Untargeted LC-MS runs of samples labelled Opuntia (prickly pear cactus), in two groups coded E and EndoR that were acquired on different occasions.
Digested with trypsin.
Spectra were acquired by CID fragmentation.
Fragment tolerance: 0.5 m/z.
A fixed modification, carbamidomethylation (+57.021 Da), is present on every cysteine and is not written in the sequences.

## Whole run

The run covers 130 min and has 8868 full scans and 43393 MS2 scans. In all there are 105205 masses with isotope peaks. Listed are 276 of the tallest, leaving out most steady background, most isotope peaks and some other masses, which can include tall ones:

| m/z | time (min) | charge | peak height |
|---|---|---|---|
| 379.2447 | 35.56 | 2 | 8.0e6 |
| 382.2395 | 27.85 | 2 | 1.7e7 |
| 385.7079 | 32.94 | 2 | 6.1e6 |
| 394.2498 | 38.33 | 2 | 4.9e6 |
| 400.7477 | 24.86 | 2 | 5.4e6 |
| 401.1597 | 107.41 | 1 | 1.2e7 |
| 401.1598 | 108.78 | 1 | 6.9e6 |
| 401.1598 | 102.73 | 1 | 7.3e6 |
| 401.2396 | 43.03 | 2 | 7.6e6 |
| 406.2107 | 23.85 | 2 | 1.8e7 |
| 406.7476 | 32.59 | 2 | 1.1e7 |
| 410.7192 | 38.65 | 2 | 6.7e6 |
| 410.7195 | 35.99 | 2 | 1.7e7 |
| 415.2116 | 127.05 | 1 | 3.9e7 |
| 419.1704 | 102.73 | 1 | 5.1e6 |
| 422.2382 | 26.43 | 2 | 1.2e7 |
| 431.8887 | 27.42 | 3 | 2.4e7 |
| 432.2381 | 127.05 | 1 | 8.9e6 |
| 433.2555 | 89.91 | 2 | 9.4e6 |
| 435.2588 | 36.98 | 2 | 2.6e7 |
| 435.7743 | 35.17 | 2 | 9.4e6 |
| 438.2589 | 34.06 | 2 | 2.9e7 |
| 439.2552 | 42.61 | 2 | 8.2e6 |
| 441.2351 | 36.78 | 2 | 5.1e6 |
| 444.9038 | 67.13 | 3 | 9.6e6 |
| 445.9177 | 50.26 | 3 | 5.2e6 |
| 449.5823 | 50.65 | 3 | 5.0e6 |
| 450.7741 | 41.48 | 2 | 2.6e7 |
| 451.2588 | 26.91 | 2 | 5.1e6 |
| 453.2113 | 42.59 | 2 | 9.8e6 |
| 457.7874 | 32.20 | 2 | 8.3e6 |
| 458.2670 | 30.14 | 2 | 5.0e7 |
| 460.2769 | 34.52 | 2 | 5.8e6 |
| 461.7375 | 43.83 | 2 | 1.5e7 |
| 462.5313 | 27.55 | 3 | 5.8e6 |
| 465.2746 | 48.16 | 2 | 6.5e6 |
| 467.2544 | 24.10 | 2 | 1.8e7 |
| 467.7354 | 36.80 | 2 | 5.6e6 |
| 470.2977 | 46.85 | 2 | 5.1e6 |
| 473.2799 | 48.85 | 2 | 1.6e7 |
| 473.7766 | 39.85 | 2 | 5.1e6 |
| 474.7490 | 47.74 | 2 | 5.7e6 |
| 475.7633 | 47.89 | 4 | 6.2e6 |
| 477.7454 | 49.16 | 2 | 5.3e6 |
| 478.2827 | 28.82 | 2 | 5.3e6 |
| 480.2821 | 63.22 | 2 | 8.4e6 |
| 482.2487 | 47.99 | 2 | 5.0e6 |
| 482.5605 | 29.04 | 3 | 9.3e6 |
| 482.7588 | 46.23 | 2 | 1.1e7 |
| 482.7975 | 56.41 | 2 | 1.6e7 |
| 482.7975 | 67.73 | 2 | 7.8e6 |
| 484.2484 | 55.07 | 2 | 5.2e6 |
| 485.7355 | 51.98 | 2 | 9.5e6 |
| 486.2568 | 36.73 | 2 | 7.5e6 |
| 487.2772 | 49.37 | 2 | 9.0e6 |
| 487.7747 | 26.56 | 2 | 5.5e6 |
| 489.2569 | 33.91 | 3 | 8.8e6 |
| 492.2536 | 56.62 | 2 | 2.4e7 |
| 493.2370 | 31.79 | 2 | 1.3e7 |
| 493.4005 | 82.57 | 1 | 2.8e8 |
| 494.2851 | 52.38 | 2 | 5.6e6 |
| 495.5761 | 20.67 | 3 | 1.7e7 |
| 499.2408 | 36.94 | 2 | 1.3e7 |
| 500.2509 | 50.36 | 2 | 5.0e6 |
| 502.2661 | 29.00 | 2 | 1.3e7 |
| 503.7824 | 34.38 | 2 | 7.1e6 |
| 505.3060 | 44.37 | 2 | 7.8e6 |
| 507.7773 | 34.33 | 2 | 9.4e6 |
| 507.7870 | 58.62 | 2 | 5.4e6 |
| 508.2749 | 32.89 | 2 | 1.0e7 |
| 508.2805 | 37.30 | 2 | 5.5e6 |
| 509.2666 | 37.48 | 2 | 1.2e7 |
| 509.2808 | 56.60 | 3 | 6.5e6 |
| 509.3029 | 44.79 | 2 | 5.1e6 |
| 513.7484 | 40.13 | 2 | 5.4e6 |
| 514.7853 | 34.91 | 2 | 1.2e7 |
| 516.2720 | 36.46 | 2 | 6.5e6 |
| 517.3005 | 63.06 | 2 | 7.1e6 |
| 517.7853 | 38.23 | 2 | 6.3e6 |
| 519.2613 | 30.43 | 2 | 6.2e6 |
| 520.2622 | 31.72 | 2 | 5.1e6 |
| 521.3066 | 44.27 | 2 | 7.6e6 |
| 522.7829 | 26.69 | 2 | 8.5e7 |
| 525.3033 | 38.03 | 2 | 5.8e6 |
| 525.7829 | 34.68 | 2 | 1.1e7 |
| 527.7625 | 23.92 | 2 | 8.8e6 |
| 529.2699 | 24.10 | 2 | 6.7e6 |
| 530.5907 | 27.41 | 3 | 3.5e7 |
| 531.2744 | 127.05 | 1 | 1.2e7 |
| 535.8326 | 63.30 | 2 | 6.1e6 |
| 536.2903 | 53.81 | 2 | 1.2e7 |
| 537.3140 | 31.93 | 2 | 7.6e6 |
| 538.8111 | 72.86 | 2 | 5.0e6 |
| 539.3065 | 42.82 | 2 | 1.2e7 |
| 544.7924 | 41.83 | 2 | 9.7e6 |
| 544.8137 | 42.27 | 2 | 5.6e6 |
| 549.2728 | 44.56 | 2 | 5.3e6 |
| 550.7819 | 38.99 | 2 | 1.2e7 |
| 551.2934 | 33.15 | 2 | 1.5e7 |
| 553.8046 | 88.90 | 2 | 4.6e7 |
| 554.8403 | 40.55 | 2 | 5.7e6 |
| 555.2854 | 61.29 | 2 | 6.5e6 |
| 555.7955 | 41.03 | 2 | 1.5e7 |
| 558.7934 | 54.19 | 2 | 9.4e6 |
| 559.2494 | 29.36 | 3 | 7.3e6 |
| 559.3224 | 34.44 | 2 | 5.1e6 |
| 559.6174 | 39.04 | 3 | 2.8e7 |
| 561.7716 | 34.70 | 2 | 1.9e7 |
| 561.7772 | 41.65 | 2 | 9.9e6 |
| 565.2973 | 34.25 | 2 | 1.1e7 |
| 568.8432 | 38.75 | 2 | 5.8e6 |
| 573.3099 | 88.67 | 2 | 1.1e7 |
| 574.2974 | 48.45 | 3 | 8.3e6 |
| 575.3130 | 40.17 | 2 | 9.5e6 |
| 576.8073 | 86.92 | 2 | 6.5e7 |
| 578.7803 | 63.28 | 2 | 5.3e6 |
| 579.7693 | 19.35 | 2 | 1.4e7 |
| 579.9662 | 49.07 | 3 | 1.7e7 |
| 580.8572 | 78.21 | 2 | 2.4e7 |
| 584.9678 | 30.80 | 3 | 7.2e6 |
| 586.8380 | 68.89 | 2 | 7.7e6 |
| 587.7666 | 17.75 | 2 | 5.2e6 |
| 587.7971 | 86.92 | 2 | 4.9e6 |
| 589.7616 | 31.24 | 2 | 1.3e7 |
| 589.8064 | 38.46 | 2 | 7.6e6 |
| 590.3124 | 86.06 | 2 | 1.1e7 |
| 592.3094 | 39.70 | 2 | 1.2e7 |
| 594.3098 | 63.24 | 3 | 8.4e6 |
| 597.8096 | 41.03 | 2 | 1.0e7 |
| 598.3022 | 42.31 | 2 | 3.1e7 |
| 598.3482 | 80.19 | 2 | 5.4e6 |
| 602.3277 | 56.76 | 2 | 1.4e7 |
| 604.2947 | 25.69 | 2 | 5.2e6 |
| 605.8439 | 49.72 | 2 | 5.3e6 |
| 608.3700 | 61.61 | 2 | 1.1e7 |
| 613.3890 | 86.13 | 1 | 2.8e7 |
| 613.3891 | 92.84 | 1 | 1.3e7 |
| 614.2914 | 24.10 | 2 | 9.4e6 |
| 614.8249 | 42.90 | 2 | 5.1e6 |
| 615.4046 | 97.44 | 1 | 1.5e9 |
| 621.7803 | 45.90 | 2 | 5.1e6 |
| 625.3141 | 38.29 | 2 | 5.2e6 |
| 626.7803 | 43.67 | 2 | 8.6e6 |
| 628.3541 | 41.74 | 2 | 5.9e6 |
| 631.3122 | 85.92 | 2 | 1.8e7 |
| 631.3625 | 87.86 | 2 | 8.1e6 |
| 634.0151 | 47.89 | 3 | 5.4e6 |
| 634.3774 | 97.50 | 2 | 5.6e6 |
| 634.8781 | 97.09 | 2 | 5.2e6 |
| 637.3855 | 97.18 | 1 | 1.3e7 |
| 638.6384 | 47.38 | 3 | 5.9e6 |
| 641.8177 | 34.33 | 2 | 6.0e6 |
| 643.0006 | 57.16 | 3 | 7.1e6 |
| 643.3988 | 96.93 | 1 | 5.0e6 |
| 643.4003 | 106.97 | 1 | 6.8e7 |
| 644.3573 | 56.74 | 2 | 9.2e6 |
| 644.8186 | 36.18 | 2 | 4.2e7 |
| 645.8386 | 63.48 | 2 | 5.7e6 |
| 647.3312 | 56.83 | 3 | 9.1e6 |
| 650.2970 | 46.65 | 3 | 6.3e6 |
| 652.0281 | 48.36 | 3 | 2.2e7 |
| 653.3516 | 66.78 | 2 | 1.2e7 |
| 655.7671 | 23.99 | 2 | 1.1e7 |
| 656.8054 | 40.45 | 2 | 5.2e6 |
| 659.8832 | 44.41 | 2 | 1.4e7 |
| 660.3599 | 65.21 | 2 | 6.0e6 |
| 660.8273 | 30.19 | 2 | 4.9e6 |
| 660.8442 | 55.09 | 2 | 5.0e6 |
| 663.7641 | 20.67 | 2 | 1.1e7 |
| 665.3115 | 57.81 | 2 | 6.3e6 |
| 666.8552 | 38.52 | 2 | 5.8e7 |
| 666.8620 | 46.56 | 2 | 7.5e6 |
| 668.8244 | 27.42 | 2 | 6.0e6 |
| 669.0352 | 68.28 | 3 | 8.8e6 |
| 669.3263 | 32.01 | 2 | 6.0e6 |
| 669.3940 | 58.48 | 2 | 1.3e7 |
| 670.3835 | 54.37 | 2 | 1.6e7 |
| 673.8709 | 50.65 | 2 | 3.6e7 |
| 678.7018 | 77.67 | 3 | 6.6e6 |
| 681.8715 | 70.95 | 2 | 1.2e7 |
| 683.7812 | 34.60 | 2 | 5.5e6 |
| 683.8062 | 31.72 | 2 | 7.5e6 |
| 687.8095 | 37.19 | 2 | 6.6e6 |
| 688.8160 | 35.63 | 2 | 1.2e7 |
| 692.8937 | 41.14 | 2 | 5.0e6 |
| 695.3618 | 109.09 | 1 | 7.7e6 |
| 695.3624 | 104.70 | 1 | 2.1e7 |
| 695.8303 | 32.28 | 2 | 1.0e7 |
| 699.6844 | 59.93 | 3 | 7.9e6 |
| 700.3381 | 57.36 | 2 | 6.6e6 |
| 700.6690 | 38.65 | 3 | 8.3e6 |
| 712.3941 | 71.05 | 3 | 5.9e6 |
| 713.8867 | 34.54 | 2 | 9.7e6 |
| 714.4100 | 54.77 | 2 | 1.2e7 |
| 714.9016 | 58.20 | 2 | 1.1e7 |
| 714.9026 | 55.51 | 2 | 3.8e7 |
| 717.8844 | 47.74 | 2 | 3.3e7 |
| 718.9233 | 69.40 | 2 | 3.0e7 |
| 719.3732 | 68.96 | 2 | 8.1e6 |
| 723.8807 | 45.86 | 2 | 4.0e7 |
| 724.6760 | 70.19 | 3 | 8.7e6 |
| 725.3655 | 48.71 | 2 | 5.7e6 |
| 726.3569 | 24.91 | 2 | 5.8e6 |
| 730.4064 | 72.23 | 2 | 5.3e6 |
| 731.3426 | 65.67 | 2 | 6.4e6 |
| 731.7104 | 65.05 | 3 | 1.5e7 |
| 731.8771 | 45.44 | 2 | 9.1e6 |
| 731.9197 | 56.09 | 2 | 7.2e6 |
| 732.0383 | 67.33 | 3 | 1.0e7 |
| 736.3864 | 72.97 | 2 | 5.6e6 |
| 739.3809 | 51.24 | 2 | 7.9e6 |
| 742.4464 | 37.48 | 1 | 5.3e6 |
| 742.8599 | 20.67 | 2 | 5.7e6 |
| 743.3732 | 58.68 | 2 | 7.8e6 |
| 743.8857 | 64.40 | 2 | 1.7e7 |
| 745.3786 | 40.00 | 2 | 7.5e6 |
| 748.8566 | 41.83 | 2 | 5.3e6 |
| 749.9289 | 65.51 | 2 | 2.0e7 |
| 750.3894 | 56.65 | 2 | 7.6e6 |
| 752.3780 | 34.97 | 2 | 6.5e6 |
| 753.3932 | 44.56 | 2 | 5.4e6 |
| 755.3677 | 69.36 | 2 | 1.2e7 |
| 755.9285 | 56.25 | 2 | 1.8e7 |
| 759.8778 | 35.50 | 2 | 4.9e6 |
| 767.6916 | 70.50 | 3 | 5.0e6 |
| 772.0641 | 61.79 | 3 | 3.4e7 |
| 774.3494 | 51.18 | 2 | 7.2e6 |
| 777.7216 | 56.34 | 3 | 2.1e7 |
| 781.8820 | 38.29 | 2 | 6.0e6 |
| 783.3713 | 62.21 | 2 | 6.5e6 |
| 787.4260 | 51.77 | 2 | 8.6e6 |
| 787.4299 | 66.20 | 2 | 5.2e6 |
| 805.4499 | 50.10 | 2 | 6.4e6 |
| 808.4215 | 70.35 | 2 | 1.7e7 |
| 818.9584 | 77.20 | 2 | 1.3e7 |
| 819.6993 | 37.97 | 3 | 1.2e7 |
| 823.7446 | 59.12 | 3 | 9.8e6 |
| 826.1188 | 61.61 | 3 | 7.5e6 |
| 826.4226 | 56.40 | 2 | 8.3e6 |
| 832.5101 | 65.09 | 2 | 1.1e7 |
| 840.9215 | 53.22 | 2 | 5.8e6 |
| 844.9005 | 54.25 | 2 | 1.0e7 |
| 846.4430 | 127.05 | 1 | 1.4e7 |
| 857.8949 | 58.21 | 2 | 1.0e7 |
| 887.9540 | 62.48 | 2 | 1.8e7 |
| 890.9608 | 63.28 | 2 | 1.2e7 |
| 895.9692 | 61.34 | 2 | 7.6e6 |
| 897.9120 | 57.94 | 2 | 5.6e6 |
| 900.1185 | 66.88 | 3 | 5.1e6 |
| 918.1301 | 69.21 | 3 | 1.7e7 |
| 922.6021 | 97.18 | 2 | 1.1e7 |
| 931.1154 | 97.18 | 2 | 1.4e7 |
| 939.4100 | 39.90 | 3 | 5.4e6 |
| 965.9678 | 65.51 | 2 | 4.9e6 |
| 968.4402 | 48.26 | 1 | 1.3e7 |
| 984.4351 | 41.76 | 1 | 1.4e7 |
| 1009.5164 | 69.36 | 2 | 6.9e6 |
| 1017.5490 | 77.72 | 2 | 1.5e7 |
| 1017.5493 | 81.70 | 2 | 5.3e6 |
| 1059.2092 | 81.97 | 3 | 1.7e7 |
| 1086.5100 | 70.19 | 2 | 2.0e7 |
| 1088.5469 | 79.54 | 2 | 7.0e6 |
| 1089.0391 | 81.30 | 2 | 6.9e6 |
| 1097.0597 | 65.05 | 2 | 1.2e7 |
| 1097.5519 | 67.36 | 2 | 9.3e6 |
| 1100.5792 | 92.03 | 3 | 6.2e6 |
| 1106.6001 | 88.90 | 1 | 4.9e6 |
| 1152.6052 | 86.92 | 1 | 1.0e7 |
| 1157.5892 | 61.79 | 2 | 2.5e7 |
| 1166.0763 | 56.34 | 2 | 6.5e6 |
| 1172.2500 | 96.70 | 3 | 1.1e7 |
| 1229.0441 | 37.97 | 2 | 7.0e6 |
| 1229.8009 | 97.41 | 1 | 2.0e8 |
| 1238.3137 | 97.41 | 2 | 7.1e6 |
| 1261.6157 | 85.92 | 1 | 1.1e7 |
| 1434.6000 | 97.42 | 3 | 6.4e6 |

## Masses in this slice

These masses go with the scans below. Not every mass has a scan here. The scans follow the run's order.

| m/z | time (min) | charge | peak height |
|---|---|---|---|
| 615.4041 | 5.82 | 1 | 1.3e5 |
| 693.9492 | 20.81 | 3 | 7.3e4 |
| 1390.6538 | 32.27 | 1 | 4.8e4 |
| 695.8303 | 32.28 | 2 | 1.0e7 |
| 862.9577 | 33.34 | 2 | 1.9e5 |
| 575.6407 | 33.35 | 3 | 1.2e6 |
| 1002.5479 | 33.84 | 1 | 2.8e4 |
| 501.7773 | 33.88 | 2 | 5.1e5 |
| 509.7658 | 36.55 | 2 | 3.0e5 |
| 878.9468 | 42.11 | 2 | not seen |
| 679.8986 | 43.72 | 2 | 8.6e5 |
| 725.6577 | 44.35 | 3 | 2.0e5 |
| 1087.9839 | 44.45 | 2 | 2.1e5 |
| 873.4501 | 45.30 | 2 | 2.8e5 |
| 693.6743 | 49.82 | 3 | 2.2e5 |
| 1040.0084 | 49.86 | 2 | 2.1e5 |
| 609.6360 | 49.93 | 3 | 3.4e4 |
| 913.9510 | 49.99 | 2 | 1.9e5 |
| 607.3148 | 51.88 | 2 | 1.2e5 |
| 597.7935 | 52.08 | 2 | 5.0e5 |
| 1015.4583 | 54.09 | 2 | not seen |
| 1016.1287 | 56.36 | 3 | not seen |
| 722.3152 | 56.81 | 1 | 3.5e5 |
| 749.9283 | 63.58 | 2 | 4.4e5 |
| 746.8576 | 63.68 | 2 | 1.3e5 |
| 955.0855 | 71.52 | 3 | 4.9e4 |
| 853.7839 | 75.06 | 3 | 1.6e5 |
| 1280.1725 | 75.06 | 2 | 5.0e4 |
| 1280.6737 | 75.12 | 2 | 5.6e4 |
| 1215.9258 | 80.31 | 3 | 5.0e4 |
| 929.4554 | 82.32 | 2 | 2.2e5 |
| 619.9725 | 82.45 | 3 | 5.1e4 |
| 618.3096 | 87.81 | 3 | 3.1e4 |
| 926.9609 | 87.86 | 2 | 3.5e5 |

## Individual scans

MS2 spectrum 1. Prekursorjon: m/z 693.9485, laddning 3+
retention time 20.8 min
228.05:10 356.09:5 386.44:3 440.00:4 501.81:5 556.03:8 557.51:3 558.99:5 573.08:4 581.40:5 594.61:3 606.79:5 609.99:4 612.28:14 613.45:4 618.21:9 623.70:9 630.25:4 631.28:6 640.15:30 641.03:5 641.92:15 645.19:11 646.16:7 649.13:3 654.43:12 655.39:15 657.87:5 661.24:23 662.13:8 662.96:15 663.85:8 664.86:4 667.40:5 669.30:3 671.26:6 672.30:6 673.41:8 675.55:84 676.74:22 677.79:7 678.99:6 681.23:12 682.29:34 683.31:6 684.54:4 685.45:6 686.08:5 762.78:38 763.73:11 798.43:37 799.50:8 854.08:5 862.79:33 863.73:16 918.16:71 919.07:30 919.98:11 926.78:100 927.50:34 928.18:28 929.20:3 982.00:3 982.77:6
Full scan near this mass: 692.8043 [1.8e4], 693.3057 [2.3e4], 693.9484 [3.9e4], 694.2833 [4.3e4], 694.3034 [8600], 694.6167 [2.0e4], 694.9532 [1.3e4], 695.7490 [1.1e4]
Suggested sequence: VQQEAYDEDDDM[+15.9949]HGGAQR [0.99]
What each peak is: 228.05 is b2, 501.81 is y9++, 556.03 is b5, 623.70 is y11++, 661.24 is y17+++, 681.23 is y12++, 762.78 is y13++, 798.43 is y14++, 862.79 is y15++, 926.78 is y16++

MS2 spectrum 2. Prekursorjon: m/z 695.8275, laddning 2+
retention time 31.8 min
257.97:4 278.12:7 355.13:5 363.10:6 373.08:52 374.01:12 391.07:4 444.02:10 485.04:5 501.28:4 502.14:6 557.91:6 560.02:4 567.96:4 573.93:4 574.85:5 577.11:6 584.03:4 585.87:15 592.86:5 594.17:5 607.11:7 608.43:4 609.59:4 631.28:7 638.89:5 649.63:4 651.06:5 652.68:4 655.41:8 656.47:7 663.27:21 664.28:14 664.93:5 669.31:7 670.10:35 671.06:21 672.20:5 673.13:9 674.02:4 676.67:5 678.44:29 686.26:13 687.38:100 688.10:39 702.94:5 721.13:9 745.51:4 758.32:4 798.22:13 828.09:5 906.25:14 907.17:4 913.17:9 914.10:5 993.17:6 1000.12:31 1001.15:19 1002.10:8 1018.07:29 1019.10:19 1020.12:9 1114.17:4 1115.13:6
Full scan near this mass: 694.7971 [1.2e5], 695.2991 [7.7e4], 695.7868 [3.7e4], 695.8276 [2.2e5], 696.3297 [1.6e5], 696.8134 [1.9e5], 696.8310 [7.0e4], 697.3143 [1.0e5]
Suggested sequence: GYGLSDQPAEPEK [0.99]
What each peak is: 257.97 is y2-H2O, 363.10 is a4, 373.08 is y3, 374.01 is y3 isotope, 391.07 is b4, 485.04 is y4-NH3, 502.14 is y4, 585.87 is y11++, 670.10 is y6, 721.13 is b7, 798.22 is y7, 913.17 is y8, 914.10 is y8 isotope, 1000.12 is y9, 1001.15 is y9 isotope, 1018.07 is b10, 1019.10 is b10 isotope

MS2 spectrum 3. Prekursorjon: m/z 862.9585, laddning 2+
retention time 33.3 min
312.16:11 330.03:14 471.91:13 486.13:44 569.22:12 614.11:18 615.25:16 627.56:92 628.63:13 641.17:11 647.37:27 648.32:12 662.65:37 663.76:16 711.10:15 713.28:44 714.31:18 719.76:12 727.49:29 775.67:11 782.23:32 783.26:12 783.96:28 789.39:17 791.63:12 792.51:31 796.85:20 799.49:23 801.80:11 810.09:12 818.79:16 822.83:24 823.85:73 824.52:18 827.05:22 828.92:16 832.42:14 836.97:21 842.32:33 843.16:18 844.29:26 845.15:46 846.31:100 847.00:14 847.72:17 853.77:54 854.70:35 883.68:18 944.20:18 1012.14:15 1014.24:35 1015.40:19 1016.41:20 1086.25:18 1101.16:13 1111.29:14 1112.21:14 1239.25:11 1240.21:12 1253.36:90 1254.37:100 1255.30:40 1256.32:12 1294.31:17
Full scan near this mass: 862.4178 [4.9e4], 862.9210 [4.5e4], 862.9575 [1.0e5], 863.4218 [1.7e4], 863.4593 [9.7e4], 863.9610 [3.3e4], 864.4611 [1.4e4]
Suggested sequence: AAEEAPAAATEVKPELK [0.99]
What each peak is: 486.13 is y4, 569.22 is b6, 614.11 is y5, 627.56 is y12++, 662.65 is y13++, 711.10 is b8, 713.28 is y6, 714.31 is y6 isotope, 727.49 is y14++, 782.23 is b9, 783.26 is b9 isotope, 842.32 is y7, 843.16 is y7 isotope, 853.77 is parent-H2O++, 1014.24 is y9, 1015.40 is y9 isotope, 1111.29 is b12

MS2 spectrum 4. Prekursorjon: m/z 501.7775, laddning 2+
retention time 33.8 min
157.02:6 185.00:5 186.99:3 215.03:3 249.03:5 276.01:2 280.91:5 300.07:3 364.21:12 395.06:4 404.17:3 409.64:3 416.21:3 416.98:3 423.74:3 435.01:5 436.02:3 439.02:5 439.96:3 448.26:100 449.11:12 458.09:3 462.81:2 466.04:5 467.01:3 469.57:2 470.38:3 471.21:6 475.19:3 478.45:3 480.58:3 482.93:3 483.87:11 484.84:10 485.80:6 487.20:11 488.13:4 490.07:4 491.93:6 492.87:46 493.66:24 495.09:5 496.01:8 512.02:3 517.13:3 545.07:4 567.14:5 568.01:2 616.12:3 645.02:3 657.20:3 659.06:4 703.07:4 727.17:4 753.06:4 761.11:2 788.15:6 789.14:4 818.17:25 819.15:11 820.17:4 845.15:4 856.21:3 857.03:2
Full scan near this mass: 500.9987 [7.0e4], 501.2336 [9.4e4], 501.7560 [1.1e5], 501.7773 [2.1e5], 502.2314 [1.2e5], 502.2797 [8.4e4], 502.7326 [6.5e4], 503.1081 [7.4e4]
Suggested sequence: AIDSAEGLVK [0.99]
What each peak is: 185.00 is b2, 300.07 is b3, 416.21 is y4, 492.87 is parent-H2O++, 818.17 is y8, 819.15 is y8 isotope

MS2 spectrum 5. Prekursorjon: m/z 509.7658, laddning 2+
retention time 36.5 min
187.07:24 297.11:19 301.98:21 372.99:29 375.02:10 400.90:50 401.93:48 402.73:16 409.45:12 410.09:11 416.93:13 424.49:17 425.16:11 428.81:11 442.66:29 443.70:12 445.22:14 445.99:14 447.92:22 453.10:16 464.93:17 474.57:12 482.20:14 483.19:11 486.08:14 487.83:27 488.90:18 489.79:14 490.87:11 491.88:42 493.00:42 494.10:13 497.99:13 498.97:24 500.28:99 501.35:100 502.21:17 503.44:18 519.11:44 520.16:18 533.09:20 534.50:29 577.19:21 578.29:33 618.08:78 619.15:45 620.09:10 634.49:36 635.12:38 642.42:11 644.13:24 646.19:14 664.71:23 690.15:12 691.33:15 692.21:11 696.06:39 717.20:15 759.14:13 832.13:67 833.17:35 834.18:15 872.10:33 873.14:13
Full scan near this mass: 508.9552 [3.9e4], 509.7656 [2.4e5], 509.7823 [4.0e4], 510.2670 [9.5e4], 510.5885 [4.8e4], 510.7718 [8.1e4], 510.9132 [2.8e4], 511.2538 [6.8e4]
Suggested sequence: GEDVVCVIK [0.99]
What each peak is: 301.98 is b3, 400.90 is b4, 500.28 is parent-H2O++, 501.35 is parent-NH3++, 519.11 is y4, 520.16 is y4 isotope, 618.08 is y5, 717.20 is y6, 759.14 is b7, 832.13 is y7, 833.17 is y7 isotope, 872.10 is b8, 873.14 is b8 isotope

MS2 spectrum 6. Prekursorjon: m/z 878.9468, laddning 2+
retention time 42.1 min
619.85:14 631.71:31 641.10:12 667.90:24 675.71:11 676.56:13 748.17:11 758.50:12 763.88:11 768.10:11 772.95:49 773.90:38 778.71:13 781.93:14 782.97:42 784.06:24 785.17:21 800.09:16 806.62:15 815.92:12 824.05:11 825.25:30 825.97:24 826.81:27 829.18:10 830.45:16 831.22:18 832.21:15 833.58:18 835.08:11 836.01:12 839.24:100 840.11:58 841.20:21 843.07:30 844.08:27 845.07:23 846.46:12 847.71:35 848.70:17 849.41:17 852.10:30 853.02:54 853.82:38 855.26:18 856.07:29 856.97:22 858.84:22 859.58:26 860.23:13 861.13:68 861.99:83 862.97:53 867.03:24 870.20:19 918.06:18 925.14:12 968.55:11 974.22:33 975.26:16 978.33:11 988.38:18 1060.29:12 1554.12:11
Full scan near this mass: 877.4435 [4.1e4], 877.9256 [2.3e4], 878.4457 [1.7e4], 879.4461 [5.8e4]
Suggested sequence: [-17.0265]-QRTDALDAAGNTTAAIGK [0.60]
What each peak is: 667.90 is b6, 782.97 is b7, 784.06 is b7 isotope, 825.97 is a8, 836.01 is b8-H2O, 925.14 is b9, 974.22 is y11, 975.26 is y11 isotope

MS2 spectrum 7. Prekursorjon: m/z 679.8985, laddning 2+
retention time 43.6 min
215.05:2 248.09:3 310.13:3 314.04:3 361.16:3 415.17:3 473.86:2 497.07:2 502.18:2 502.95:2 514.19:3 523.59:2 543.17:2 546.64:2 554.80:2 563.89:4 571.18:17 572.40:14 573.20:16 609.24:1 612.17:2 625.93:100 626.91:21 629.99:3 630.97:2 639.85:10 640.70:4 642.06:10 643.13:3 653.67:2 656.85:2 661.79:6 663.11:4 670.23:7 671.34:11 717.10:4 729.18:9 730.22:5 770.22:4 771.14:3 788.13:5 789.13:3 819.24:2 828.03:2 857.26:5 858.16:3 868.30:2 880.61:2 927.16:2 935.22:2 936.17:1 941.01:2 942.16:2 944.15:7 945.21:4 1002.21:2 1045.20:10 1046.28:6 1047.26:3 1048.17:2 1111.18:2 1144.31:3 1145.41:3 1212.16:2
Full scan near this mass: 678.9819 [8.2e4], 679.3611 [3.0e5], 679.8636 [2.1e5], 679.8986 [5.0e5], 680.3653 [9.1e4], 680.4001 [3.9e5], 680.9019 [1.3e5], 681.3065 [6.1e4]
Suggested sequence: TLVTSQSAPLLTK [0.99]
What each peak is: 314.04 is b3, 502.18 is b5, 571.18 is y5, 573.20 is y11++, 629.99 is b6, 642.06 is y6, 643.13 is y6 isotope, 671.34 is parent-NH3++, 717.10 is b7, 729.18 is y7, 730.22 is y7 isotope, 770.22 is b8-H2O, 788.13 is b8, 789.13 is b8 isotope, 927.16 is y9-NH3, 1045.20 is y10, 1046.28 is y10 isotope, 1144.31 is y11

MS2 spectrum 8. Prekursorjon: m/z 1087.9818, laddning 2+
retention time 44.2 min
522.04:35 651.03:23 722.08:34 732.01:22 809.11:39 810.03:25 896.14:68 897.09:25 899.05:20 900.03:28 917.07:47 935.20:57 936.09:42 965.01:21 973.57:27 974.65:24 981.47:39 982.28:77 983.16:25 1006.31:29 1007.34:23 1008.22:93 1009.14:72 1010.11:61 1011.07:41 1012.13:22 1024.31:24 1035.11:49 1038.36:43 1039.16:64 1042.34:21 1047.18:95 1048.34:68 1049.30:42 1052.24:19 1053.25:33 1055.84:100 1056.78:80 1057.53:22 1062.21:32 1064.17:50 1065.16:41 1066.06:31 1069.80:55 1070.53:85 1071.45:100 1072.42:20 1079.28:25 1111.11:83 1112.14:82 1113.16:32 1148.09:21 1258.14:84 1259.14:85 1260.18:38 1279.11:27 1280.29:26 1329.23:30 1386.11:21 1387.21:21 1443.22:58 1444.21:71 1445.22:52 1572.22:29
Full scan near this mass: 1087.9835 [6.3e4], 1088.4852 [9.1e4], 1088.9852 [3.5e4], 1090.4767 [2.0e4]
Suggested sequence: VLNM[+15.9949]EEGGAFTNSSAEDM[+15.9949]LK [0.99]
What each peak is: 522.04 is y4, 651.03 is y5, 722.08 is y6, 732.01 is b6, 809.11 is y7, 810.03 is y7 isotope, 896.14 is y8, 897.09 is y8 isotope, 899.05 is b9-H2O, 900.03 is b9-NH3, 917.07 is b9, 1038.36 is y19++, 1064.17 is b10, 1065.16 is b10 isotope, 1111.11 is y10, 1258.14 is y11, 1329.23 is y12, 1443.22 is y14

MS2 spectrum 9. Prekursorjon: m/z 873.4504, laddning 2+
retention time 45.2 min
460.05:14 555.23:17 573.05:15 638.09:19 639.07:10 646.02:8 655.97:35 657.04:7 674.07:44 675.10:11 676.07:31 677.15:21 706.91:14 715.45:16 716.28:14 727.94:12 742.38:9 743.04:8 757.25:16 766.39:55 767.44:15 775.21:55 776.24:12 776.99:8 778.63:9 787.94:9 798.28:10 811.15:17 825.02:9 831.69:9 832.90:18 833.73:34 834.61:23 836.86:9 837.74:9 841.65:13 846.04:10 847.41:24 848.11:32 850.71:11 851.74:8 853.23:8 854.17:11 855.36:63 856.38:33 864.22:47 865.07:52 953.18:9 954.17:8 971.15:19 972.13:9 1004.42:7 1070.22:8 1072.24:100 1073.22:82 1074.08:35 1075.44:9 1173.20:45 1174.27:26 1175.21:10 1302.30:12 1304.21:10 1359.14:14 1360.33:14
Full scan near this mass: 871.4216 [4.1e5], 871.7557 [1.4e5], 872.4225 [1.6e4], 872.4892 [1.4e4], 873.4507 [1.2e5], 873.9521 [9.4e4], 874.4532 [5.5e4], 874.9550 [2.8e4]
Suggested sequence: TLTAGETPTVVDTEVGR [0.99]
What each peak is: 460.05 is y4, 573.05 is b6, 646.02 is a7, 655.97 is b7-H2O, 657.04 is b7-H2O isotope, 674.07 is b7, 675.10 is b7 isotope, 676.07 is y6, 766.39 is y15++, 775.21 is y7, 776.24 is y7 isotope, 854.17 is b9-H2O, 864.22 is parent-H2O++, 865.07 is parent-NH3++, 953.18 is b10-H2O, 971.15 is b10, 972.13 is b10 isotope, 1070.22 is b11, 1072.24 is y10, 1073.22 is y10 isotope, 1173.20 is y11, 1174.27 is y11 isotope, 1302.30 is y12

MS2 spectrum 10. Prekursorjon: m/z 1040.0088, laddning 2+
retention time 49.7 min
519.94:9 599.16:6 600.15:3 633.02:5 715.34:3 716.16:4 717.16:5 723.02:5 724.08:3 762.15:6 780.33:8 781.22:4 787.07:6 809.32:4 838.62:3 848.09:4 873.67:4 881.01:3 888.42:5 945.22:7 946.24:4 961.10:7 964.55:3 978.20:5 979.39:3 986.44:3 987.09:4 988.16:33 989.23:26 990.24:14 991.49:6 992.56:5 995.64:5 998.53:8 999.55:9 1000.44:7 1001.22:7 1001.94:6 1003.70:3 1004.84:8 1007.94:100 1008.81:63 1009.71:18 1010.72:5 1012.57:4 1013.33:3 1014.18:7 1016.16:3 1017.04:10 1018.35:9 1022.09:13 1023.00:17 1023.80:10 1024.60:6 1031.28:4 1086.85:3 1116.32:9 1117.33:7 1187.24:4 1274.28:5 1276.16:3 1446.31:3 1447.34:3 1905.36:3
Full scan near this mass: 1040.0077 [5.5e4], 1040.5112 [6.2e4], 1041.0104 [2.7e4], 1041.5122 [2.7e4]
Suggested sequence: [+42.0106]-M[+15.9949]NTDITASAKPEYPVIDR [0.99]
What each peak is: 519.94 is b4, 599.16 is y5, 600.15 is y5 isotope, 633.02 is b5, 716.16 is b6-H2O, 717.16 is b6-NH3, 762.15 is y6, 780.33 is y14++ or b14-H2O++, 787.07 is b7-H2O, 888.42 is y16++, 988.16 is y8, 989.23 is y8 isotope, 1116.32 is y9, 1117.33 is y9 isotope

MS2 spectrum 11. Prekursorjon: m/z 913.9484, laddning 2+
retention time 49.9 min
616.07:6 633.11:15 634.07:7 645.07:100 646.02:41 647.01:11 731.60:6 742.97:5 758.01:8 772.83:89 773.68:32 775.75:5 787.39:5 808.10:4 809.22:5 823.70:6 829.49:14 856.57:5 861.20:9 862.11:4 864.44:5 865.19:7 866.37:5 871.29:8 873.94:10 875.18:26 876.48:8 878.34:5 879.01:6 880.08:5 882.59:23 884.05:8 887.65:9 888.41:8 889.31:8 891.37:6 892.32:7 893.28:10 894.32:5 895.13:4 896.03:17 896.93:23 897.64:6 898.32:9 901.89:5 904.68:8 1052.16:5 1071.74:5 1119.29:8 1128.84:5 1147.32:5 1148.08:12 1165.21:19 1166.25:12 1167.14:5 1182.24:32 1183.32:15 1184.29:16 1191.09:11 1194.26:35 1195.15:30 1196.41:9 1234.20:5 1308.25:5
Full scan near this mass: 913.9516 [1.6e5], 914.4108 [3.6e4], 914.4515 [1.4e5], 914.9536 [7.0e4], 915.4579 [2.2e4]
Suggested sequence: YLQNNPPELIPEEDR [0.90]
What each peak is: 616.07 is b5-NH3, 633.11 is b5, 634.07 is b5 isotope, 645.07 is y5, 646.02 is y5 isotope, 758.01 is y6, 809.22 is b7-H2O, 871.29 is y7, 904.68 is parent-H2O++, 1182.24 is b10, 1183.32 is b10 isotope, 1194.26 is y10, 1195.15 is y10 isotope

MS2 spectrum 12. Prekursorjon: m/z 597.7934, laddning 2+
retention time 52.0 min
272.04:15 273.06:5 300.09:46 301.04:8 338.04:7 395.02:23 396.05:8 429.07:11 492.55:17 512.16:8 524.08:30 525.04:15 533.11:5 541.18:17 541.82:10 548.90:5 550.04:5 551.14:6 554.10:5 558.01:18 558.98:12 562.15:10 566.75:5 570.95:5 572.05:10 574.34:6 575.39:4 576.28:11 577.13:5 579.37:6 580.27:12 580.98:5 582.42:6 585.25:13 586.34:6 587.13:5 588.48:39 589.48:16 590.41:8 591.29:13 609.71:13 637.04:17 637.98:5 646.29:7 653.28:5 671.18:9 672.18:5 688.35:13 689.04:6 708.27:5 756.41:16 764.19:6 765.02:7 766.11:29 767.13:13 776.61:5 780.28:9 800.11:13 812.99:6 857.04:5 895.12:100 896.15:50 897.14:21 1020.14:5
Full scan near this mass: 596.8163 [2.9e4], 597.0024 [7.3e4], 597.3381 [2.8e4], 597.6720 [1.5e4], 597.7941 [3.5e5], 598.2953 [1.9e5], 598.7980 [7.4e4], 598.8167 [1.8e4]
Suggested sequence: IWEELEGYR [0.99]
What each peak is: 272.04 is a2, 300.09 is b2, 338.04 is y2, 395.02 is y3, 396.05 is y3 isotope, 429.07 is b3, 524.08 is y4, 541.18 is y8++, 558.01 is b4, 588.48 is parent-H2O++, 637.04 is y5, 637.98 is y5 isotope, 671.18 is b5, 766.11 is y6, 767.13 is y6 isotope, 800.11 is b6, 857.04 is b7, 895.12 is y7, 896.15 is y7 isotope, 1020.14 is b8

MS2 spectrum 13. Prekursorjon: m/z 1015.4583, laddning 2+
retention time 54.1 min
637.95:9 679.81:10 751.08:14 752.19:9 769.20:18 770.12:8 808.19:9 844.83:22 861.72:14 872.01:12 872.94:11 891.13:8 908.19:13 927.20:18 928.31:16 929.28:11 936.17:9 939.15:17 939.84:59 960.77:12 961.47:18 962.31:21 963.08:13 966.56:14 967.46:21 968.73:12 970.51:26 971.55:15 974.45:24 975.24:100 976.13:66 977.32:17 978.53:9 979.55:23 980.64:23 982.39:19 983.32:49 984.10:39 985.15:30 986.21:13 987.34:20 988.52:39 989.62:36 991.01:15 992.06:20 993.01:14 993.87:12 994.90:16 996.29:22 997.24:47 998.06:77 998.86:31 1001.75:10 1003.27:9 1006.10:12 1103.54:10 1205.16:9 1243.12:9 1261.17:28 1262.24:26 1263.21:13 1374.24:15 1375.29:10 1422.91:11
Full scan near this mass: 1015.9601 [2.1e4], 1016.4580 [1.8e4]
Suggested sequence: YGSYGGALGGGYGTGLGM[+15.9949]YGR [0.90]
What each peak is: 637.95 is b7-H2O, 751.08 is b8-H2O or y7-H2O, 769.20 is y7 or b8, 808.19 is b9-H2O, 861.72 is y18++, 927.20 is y9, 1006.10 is parent-H2O++, 1261.17 is y13 or b14, 1374.24 is y14, 1375.29 is y14 isotope

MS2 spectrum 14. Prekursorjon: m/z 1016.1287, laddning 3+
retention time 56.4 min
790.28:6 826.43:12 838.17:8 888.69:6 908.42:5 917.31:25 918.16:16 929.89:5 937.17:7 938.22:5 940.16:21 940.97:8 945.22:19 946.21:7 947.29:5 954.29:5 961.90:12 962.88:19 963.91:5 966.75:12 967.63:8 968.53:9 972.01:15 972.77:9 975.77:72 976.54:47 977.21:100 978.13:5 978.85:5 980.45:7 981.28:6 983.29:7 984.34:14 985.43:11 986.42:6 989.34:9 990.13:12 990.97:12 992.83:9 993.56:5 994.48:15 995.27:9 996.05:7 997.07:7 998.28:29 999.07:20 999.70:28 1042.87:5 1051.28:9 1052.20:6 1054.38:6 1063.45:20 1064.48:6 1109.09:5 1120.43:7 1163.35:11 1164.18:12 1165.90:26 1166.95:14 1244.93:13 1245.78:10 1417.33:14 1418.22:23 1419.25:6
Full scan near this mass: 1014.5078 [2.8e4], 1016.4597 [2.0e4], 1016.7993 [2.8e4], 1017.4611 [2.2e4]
Suggested sequence: VISEEYSLEYGTDIM[+15.9949]EM[+15.9949]HVGAVEAGER [0.90]
What each peak is: 790.28 is b7-H2O, 917.31 is y17++, 977.21 is y26-H2O+++, 1063.45 is y19++, 1244.93 is y22++

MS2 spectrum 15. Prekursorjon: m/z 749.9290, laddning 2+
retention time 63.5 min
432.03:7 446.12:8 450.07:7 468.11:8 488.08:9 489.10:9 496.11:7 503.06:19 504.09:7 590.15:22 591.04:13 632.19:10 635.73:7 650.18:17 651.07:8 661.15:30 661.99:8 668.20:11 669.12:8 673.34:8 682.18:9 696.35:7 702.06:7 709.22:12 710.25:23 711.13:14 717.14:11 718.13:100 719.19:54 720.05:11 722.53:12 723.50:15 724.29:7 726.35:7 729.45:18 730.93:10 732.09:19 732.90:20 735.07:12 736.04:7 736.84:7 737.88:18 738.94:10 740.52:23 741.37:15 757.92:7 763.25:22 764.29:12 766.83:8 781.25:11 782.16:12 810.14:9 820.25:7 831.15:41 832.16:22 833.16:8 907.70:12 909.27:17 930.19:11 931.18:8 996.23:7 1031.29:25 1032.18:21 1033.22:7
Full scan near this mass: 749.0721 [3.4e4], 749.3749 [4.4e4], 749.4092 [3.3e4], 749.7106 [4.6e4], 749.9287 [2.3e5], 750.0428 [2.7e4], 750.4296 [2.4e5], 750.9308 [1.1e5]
Suggested sequence: GPLSITVLGASGDLAK [0.99]
What each peak is: 446.12 is y4, 450.07 is b5-H2O, 468.11 is b5, 503.06 is y5, 504.09 is y5 isotope, 590.15 is y6, 650.18 is b7-H2O, 651.07 is b7-H2O isotope, 661.15 is y7, 661.99 is y7 isotope, 668.20 is b7, 718.13 is y8, 719.19 is y8 isotope, 763.25 is b8-H2O, 764.29 is b8-H2O isotope, 781.25 is b8, 820.25 is b9-H2O, 831.15 is y9, 832.16 is y9 isotope, 909.27 is b10, 930.19 is y10, 931.18 is y10 isotope, 996.23 is b11, 1031.29 is y11, 1032.18 is y11 isotope

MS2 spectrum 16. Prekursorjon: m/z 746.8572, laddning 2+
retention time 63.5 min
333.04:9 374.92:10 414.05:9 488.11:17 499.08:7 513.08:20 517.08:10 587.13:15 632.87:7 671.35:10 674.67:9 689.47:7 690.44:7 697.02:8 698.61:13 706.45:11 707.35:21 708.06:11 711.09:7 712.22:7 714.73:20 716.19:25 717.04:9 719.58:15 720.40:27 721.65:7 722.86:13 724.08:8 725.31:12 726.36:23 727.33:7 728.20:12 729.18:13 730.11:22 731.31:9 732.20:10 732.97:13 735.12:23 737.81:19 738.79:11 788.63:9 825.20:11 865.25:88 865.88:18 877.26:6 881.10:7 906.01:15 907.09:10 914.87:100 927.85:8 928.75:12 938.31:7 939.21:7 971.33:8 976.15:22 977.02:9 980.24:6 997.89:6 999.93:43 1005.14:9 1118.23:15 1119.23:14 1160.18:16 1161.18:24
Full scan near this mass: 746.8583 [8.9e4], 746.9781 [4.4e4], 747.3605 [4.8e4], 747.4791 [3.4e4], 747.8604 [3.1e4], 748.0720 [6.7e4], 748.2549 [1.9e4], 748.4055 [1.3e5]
Suggested sequence: GFQPSPYEVLGGGAN [0.35]
What each peak is: 333.04 is b3, 374.92 is y5, 488.11 is y6, 499.08 is b5-H2O, 517.08 is b5, 587.13 is y7, 716.19 is y8, 717.04 is y8 isotope, 737.81 is parent-H2O++, 906.01 is b8, 907.09 is b8 isotope, 976.15 is y10, 977.02 is y10 isotope, 1005.14 is b9, 1118.23 is b10, 1160.18 is y12

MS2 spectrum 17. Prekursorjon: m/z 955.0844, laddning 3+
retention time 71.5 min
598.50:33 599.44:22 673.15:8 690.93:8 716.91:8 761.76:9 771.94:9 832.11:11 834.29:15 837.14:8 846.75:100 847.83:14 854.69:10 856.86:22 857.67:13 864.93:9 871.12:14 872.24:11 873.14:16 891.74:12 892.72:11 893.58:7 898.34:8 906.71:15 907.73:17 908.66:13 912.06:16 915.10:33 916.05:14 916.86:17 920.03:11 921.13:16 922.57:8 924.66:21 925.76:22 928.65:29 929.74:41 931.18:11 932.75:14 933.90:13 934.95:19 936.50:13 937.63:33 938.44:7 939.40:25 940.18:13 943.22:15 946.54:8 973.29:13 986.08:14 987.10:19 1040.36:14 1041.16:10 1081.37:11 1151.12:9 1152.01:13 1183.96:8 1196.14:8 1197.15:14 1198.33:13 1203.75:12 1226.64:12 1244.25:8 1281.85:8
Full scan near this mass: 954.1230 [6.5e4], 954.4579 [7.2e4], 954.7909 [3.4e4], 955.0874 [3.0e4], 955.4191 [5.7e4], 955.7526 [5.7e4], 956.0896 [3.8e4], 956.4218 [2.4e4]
Suggested sequence: TYM[+15.9949]DAGEYGFGLQAM[+15.9949]PLDPLNDCPR [0.90]
What each peak is: 598.50 is b5 or y10++, 771.94 is y13++, 834.29 is b15++, 856.86 is y15++, 939.40 is b17++, 1226.64 is y22++

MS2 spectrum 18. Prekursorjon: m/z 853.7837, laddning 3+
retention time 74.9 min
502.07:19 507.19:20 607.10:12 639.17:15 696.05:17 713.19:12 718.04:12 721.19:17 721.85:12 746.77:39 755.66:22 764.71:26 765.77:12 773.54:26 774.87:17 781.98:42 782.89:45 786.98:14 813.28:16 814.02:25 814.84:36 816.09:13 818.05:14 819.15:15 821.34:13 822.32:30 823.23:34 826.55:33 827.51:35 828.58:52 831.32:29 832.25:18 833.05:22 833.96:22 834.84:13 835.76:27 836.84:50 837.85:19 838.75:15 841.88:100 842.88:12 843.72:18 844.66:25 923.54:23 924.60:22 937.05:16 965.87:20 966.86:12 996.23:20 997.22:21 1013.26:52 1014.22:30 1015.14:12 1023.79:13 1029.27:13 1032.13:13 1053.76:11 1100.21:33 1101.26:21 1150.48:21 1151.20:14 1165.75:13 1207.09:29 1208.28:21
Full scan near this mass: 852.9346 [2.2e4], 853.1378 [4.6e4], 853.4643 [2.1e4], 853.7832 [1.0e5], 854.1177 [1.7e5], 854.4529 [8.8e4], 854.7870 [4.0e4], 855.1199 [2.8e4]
Suggested sequence: SINNANVLAVAGM[+15.9949]STSPETAIEILK [0.90]
What each peak is: 502.07 is y4, 696.05 is b7-NH3, 713.19 is b7, 718.04 is y13++, 746.77 is y14++, 782.89 is y15++, 822.32 is b17++, 996.23 is b10, 1013.26 is y9, 1014.22 is y9 isotope, 1029.27 is b21++, 1100.21 is y10, 1101.26 is y10 isotope, 1150.48 is b23++, 1207.09 is b24++

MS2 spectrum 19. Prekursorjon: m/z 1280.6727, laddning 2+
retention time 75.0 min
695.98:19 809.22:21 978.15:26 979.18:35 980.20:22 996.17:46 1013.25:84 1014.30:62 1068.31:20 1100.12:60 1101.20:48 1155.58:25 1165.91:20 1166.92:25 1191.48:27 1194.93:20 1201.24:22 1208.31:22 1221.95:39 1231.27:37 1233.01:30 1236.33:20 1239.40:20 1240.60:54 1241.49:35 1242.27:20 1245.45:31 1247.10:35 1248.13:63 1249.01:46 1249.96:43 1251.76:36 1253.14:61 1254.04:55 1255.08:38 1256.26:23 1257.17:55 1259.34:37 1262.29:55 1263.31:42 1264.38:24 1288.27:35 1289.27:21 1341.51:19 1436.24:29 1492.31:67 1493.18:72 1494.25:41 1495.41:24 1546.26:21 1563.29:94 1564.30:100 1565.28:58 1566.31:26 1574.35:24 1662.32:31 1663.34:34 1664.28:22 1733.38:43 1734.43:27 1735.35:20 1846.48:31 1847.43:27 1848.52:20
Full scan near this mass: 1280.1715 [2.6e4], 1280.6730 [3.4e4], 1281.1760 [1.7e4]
Suggested sequence: SINNANVLAVAGM[+15.9949]STSPETAIEILK isolated at M+1 [0.65]
What each peak is: 695.98 is b7-NH3, 809.22 is b8-NH3, 978.15 is b10-H2O, 979.18 is b10-NH3, 980.20 is b10-NH3 isotope, 996.17 is b10, 1013.25 is y9, 1014.30 is y9 isotope, 1100.12 is y10, 1101.20 is y10 isotope, 1201.24 is y11, 1236.33 is y24++, 1288.27 is y12, 1289.27 is y12 isotope, 1492.31 is y14, 1493.18 is y14 isotope, 1546.26 is b16

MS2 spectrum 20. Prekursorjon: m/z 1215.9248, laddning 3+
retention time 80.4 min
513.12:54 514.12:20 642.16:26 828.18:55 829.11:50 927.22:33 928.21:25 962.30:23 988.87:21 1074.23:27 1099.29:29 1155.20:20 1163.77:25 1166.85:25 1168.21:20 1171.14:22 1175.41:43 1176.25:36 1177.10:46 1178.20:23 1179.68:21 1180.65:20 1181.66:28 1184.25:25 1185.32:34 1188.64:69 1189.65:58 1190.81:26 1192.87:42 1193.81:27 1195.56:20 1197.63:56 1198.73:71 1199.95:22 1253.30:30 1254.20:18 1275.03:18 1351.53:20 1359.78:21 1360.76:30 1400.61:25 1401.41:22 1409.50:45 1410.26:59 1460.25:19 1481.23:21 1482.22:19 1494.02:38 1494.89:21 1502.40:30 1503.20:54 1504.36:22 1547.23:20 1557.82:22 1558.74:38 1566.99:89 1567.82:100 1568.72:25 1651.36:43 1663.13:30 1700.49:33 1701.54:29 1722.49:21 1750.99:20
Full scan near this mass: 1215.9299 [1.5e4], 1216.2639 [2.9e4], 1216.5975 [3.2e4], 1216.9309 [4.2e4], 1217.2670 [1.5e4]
Suggested sequence: HALPSGEGANYGVDINTGGIADSFNNFVWEPAVVK [0.90]
What each peak is: 513.12 is y5, 514.12 is y5 isotope, 642.16 is y6, 828.18 is y7, 927.22 is y8, 962.30 is b20++, 988.87 is b21-H2O++, 1074.23 is y9, 1099.29 is b23++, 1188.64 is y10, 1189.65 is y10 isotope, 1253.30 is b13, 1254.20 is b13 isotope, 1275.03 is y24++, 1359.78 is b27++, 1400.61 is b28-H2O++, 1409.50 is b28++, 1502.40 is b29++, 1566.99 is b30++, 1651.36 is b32++ or y14, 1663.13 is y32++, 1700.49 is b33++, 1722.49 is y15

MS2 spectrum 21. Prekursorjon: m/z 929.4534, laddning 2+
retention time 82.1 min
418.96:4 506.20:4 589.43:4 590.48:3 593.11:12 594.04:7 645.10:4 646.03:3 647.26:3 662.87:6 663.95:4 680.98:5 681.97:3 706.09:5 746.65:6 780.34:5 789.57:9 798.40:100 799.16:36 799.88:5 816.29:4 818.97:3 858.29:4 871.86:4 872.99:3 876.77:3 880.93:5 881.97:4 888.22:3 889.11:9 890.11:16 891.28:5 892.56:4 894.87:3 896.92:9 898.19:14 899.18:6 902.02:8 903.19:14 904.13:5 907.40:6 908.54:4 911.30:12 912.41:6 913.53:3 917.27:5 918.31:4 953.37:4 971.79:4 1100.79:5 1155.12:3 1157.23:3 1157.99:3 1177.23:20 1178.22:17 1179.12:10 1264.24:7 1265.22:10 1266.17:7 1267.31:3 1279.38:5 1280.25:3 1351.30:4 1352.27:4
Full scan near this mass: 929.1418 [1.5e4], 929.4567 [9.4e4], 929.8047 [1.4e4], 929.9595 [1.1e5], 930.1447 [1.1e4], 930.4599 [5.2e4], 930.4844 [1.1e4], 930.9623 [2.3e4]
Suggested sequence: DFPFSSPSSSLLSSFPR [0.99]
What each peak is: 418.96 is y3, 593.11 is y5, 662.87 is b6-H2O, 680.98 is b6, 706.09 is y6, 798.40 is y15++, 888.22 is y8-H2O, 889.11 is y8-NH3, 1177.23 is y11, 1178.22 is y11 isotope, 1264.24 is y12, 1265.22 is b12, 1266.17 is b12 isotope, 1351.30 is y13

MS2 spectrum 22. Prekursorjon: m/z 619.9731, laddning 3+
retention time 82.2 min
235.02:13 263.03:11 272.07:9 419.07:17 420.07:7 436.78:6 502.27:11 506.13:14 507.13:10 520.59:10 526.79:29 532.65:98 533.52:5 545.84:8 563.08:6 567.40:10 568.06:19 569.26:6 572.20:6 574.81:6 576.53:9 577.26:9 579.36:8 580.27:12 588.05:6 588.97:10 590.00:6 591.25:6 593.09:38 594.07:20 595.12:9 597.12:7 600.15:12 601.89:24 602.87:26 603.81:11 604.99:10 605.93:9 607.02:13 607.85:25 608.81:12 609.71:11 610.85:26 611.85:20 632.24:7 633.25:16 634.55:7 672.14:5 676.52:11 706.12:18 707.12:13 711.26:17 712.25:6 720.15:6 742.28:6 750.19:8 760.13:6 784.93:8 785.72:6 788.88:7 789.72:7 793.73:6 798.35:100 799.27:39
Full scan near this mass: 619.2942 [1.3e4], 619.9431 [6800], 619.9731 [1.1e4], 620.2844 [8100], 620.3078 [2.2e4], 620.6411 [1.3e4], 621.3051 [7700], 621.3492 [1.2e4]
The same neutral mass as scan 21, in a different charge state and at about the same time. The peaks in common include that scan's y3, y5, y6 and y15++.
Suggested sequence: DFPFSSPSSSLLSSFPR [0.99]
What each peak is: 235.02 is a2, 263.03 is b2, 272.07 is y2, 419.07 is y3, 506.13 is y4, 520.59 is b10++, 576.53 is b11++, 593.09 is y5, 633.25 is b12++ or y12++, 676.52 is y13++ or b13++, 706.12 is y6, 720.15 is b14++, 760.13 is b7-H2O, 793.73 is b15++, 798.35 is y15++

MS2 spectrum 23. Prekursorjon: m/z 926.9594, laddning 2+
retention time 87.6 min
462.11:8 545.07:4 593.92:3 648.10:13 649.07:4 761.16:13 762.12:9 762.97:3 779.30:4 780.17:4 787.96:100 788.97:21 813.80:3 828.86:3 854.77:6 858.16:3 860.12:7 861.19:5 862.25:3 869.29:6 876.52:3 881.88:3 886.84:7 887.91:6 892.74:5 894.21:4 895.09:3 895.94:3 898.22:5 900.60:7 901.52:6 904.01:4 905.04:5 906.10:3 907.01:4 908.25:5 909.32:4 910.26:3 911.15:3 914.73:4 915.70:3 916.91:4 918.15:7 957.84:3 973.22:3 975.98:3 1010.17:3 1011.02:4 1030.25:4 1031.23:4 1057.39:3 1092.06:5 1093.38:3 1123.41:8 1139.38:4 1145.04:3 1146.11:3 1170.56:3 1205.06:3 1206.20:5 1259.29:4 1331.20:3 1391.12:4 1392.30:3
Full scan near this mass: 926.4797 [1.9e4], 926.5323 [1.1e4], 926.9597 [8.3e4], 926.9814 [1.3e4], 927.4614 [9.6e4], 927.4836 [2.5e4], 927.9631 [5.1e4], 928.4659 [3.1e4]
Suggested sequence: DYPFANDGLVLWDSIK [0.99]
What each peak is: 462.11 is y4, 593.92 is b5, 648.10 is y5, 649.07 is y5 isotope, 761.16 is y6, 787.96 is y14++, 973.22 is y8, 1030.25 is y9

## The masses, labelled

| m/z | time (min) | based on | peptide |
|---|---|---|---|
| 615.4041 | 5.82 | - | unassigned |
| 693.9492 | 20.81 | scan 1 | VQQEAYDEDDDM[+15.9949]HGGAQR |
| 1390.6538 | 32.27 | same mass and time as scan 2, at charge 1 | GYGLSDQPAEPEK |
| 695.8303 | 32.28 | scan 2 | GYGLSDQPAEPEK |
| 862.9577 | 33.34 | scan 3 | AAEEAPAAATEVKPELK |
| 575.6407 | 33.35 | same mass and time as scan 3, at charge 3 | AAEEAPAAATEVKPELK |
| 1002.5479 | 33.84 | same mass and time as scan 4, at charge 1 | AIDSAEGLVK |
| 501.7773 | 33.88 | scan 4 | AIDSAEGLVK |
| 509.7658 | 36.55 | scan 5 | GEDVVCVIK |
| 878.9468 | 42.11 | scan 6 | [-17.0265]-QRTDALDAAGNTTAAIGK (uncertain) |
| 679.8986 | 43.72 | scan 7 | TLVTSQSAPLLTK |
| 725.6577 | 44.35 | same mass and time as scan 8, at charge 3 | VLNM[+15.9949]EEGGAFTNSSAEDM[+15.9949]LK |
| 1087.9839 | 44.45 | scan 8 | VLNM[+15.9949]EEGGAFTNSSAEDM[+15.9949]LK |
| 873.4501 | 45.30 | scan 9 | TLTAGETPTVVDTEVGR |
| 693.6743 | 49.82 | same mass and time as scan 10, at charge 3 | [+42.0106]-M[+15.9949]NTDITASAKPEYPVIDR |
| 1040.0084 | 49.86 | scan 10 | [+42.0106]-M[+15.9949]NTDITASAKPEYPVIDR |
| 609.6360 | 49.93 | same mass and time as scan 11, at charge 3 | YLQNNPPELIPEEDR |
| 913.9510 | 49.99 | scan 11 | YLQNNPPELIPEEDR |
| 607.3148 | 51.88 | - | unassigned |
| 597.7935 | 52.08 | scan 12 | IWEELEGYR |
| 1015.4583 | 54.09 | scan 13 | YGSYGGALGGGYGTGLGM[+15.9949]YGR |
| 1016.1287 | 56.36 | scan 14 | VISEEYSLEYGTDIM[+15.9949]EM[+15.9949]HVGAVEAGER |
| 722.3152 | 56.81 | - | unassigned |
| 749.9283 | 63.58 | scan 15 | GPLSITVLGASGDLAK |
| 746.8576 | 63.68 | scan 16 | GFQPSPYEVLGGGAN (only a guess) |
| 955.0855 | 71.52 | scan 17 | TYM[+15.9949]DAGEYGFGLQAM[+15.9949]PLDPLNDCPR |
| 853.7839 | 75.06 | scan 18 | SINNANVLAVAGM[+15.9949]STSPETAIEILK |
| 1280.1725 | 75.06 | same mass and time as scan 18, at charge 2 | SINNANVLAVAGM[+15.9949]STSPETAIEILK |
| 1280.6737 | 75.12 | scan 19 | SINNANVLAVAGM[+15.9949]STSPETAIEILK isolated at M+1 (uncertain) |
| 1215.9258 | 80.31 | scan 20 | HALPSGEGANYGVDINTGGIADSFNNFVWEPAVVK |
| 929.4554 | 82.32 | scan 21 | DFPFSSPSSSLLSSFPR |
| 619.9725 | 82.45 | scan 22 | DFPFSSPSSSLLSSFPR |
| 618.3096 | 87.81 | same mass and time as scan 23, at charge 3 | DYPFANDGLVLWDSIK |
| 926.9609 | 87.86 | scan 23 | DYPFANDGLVLWDSIK |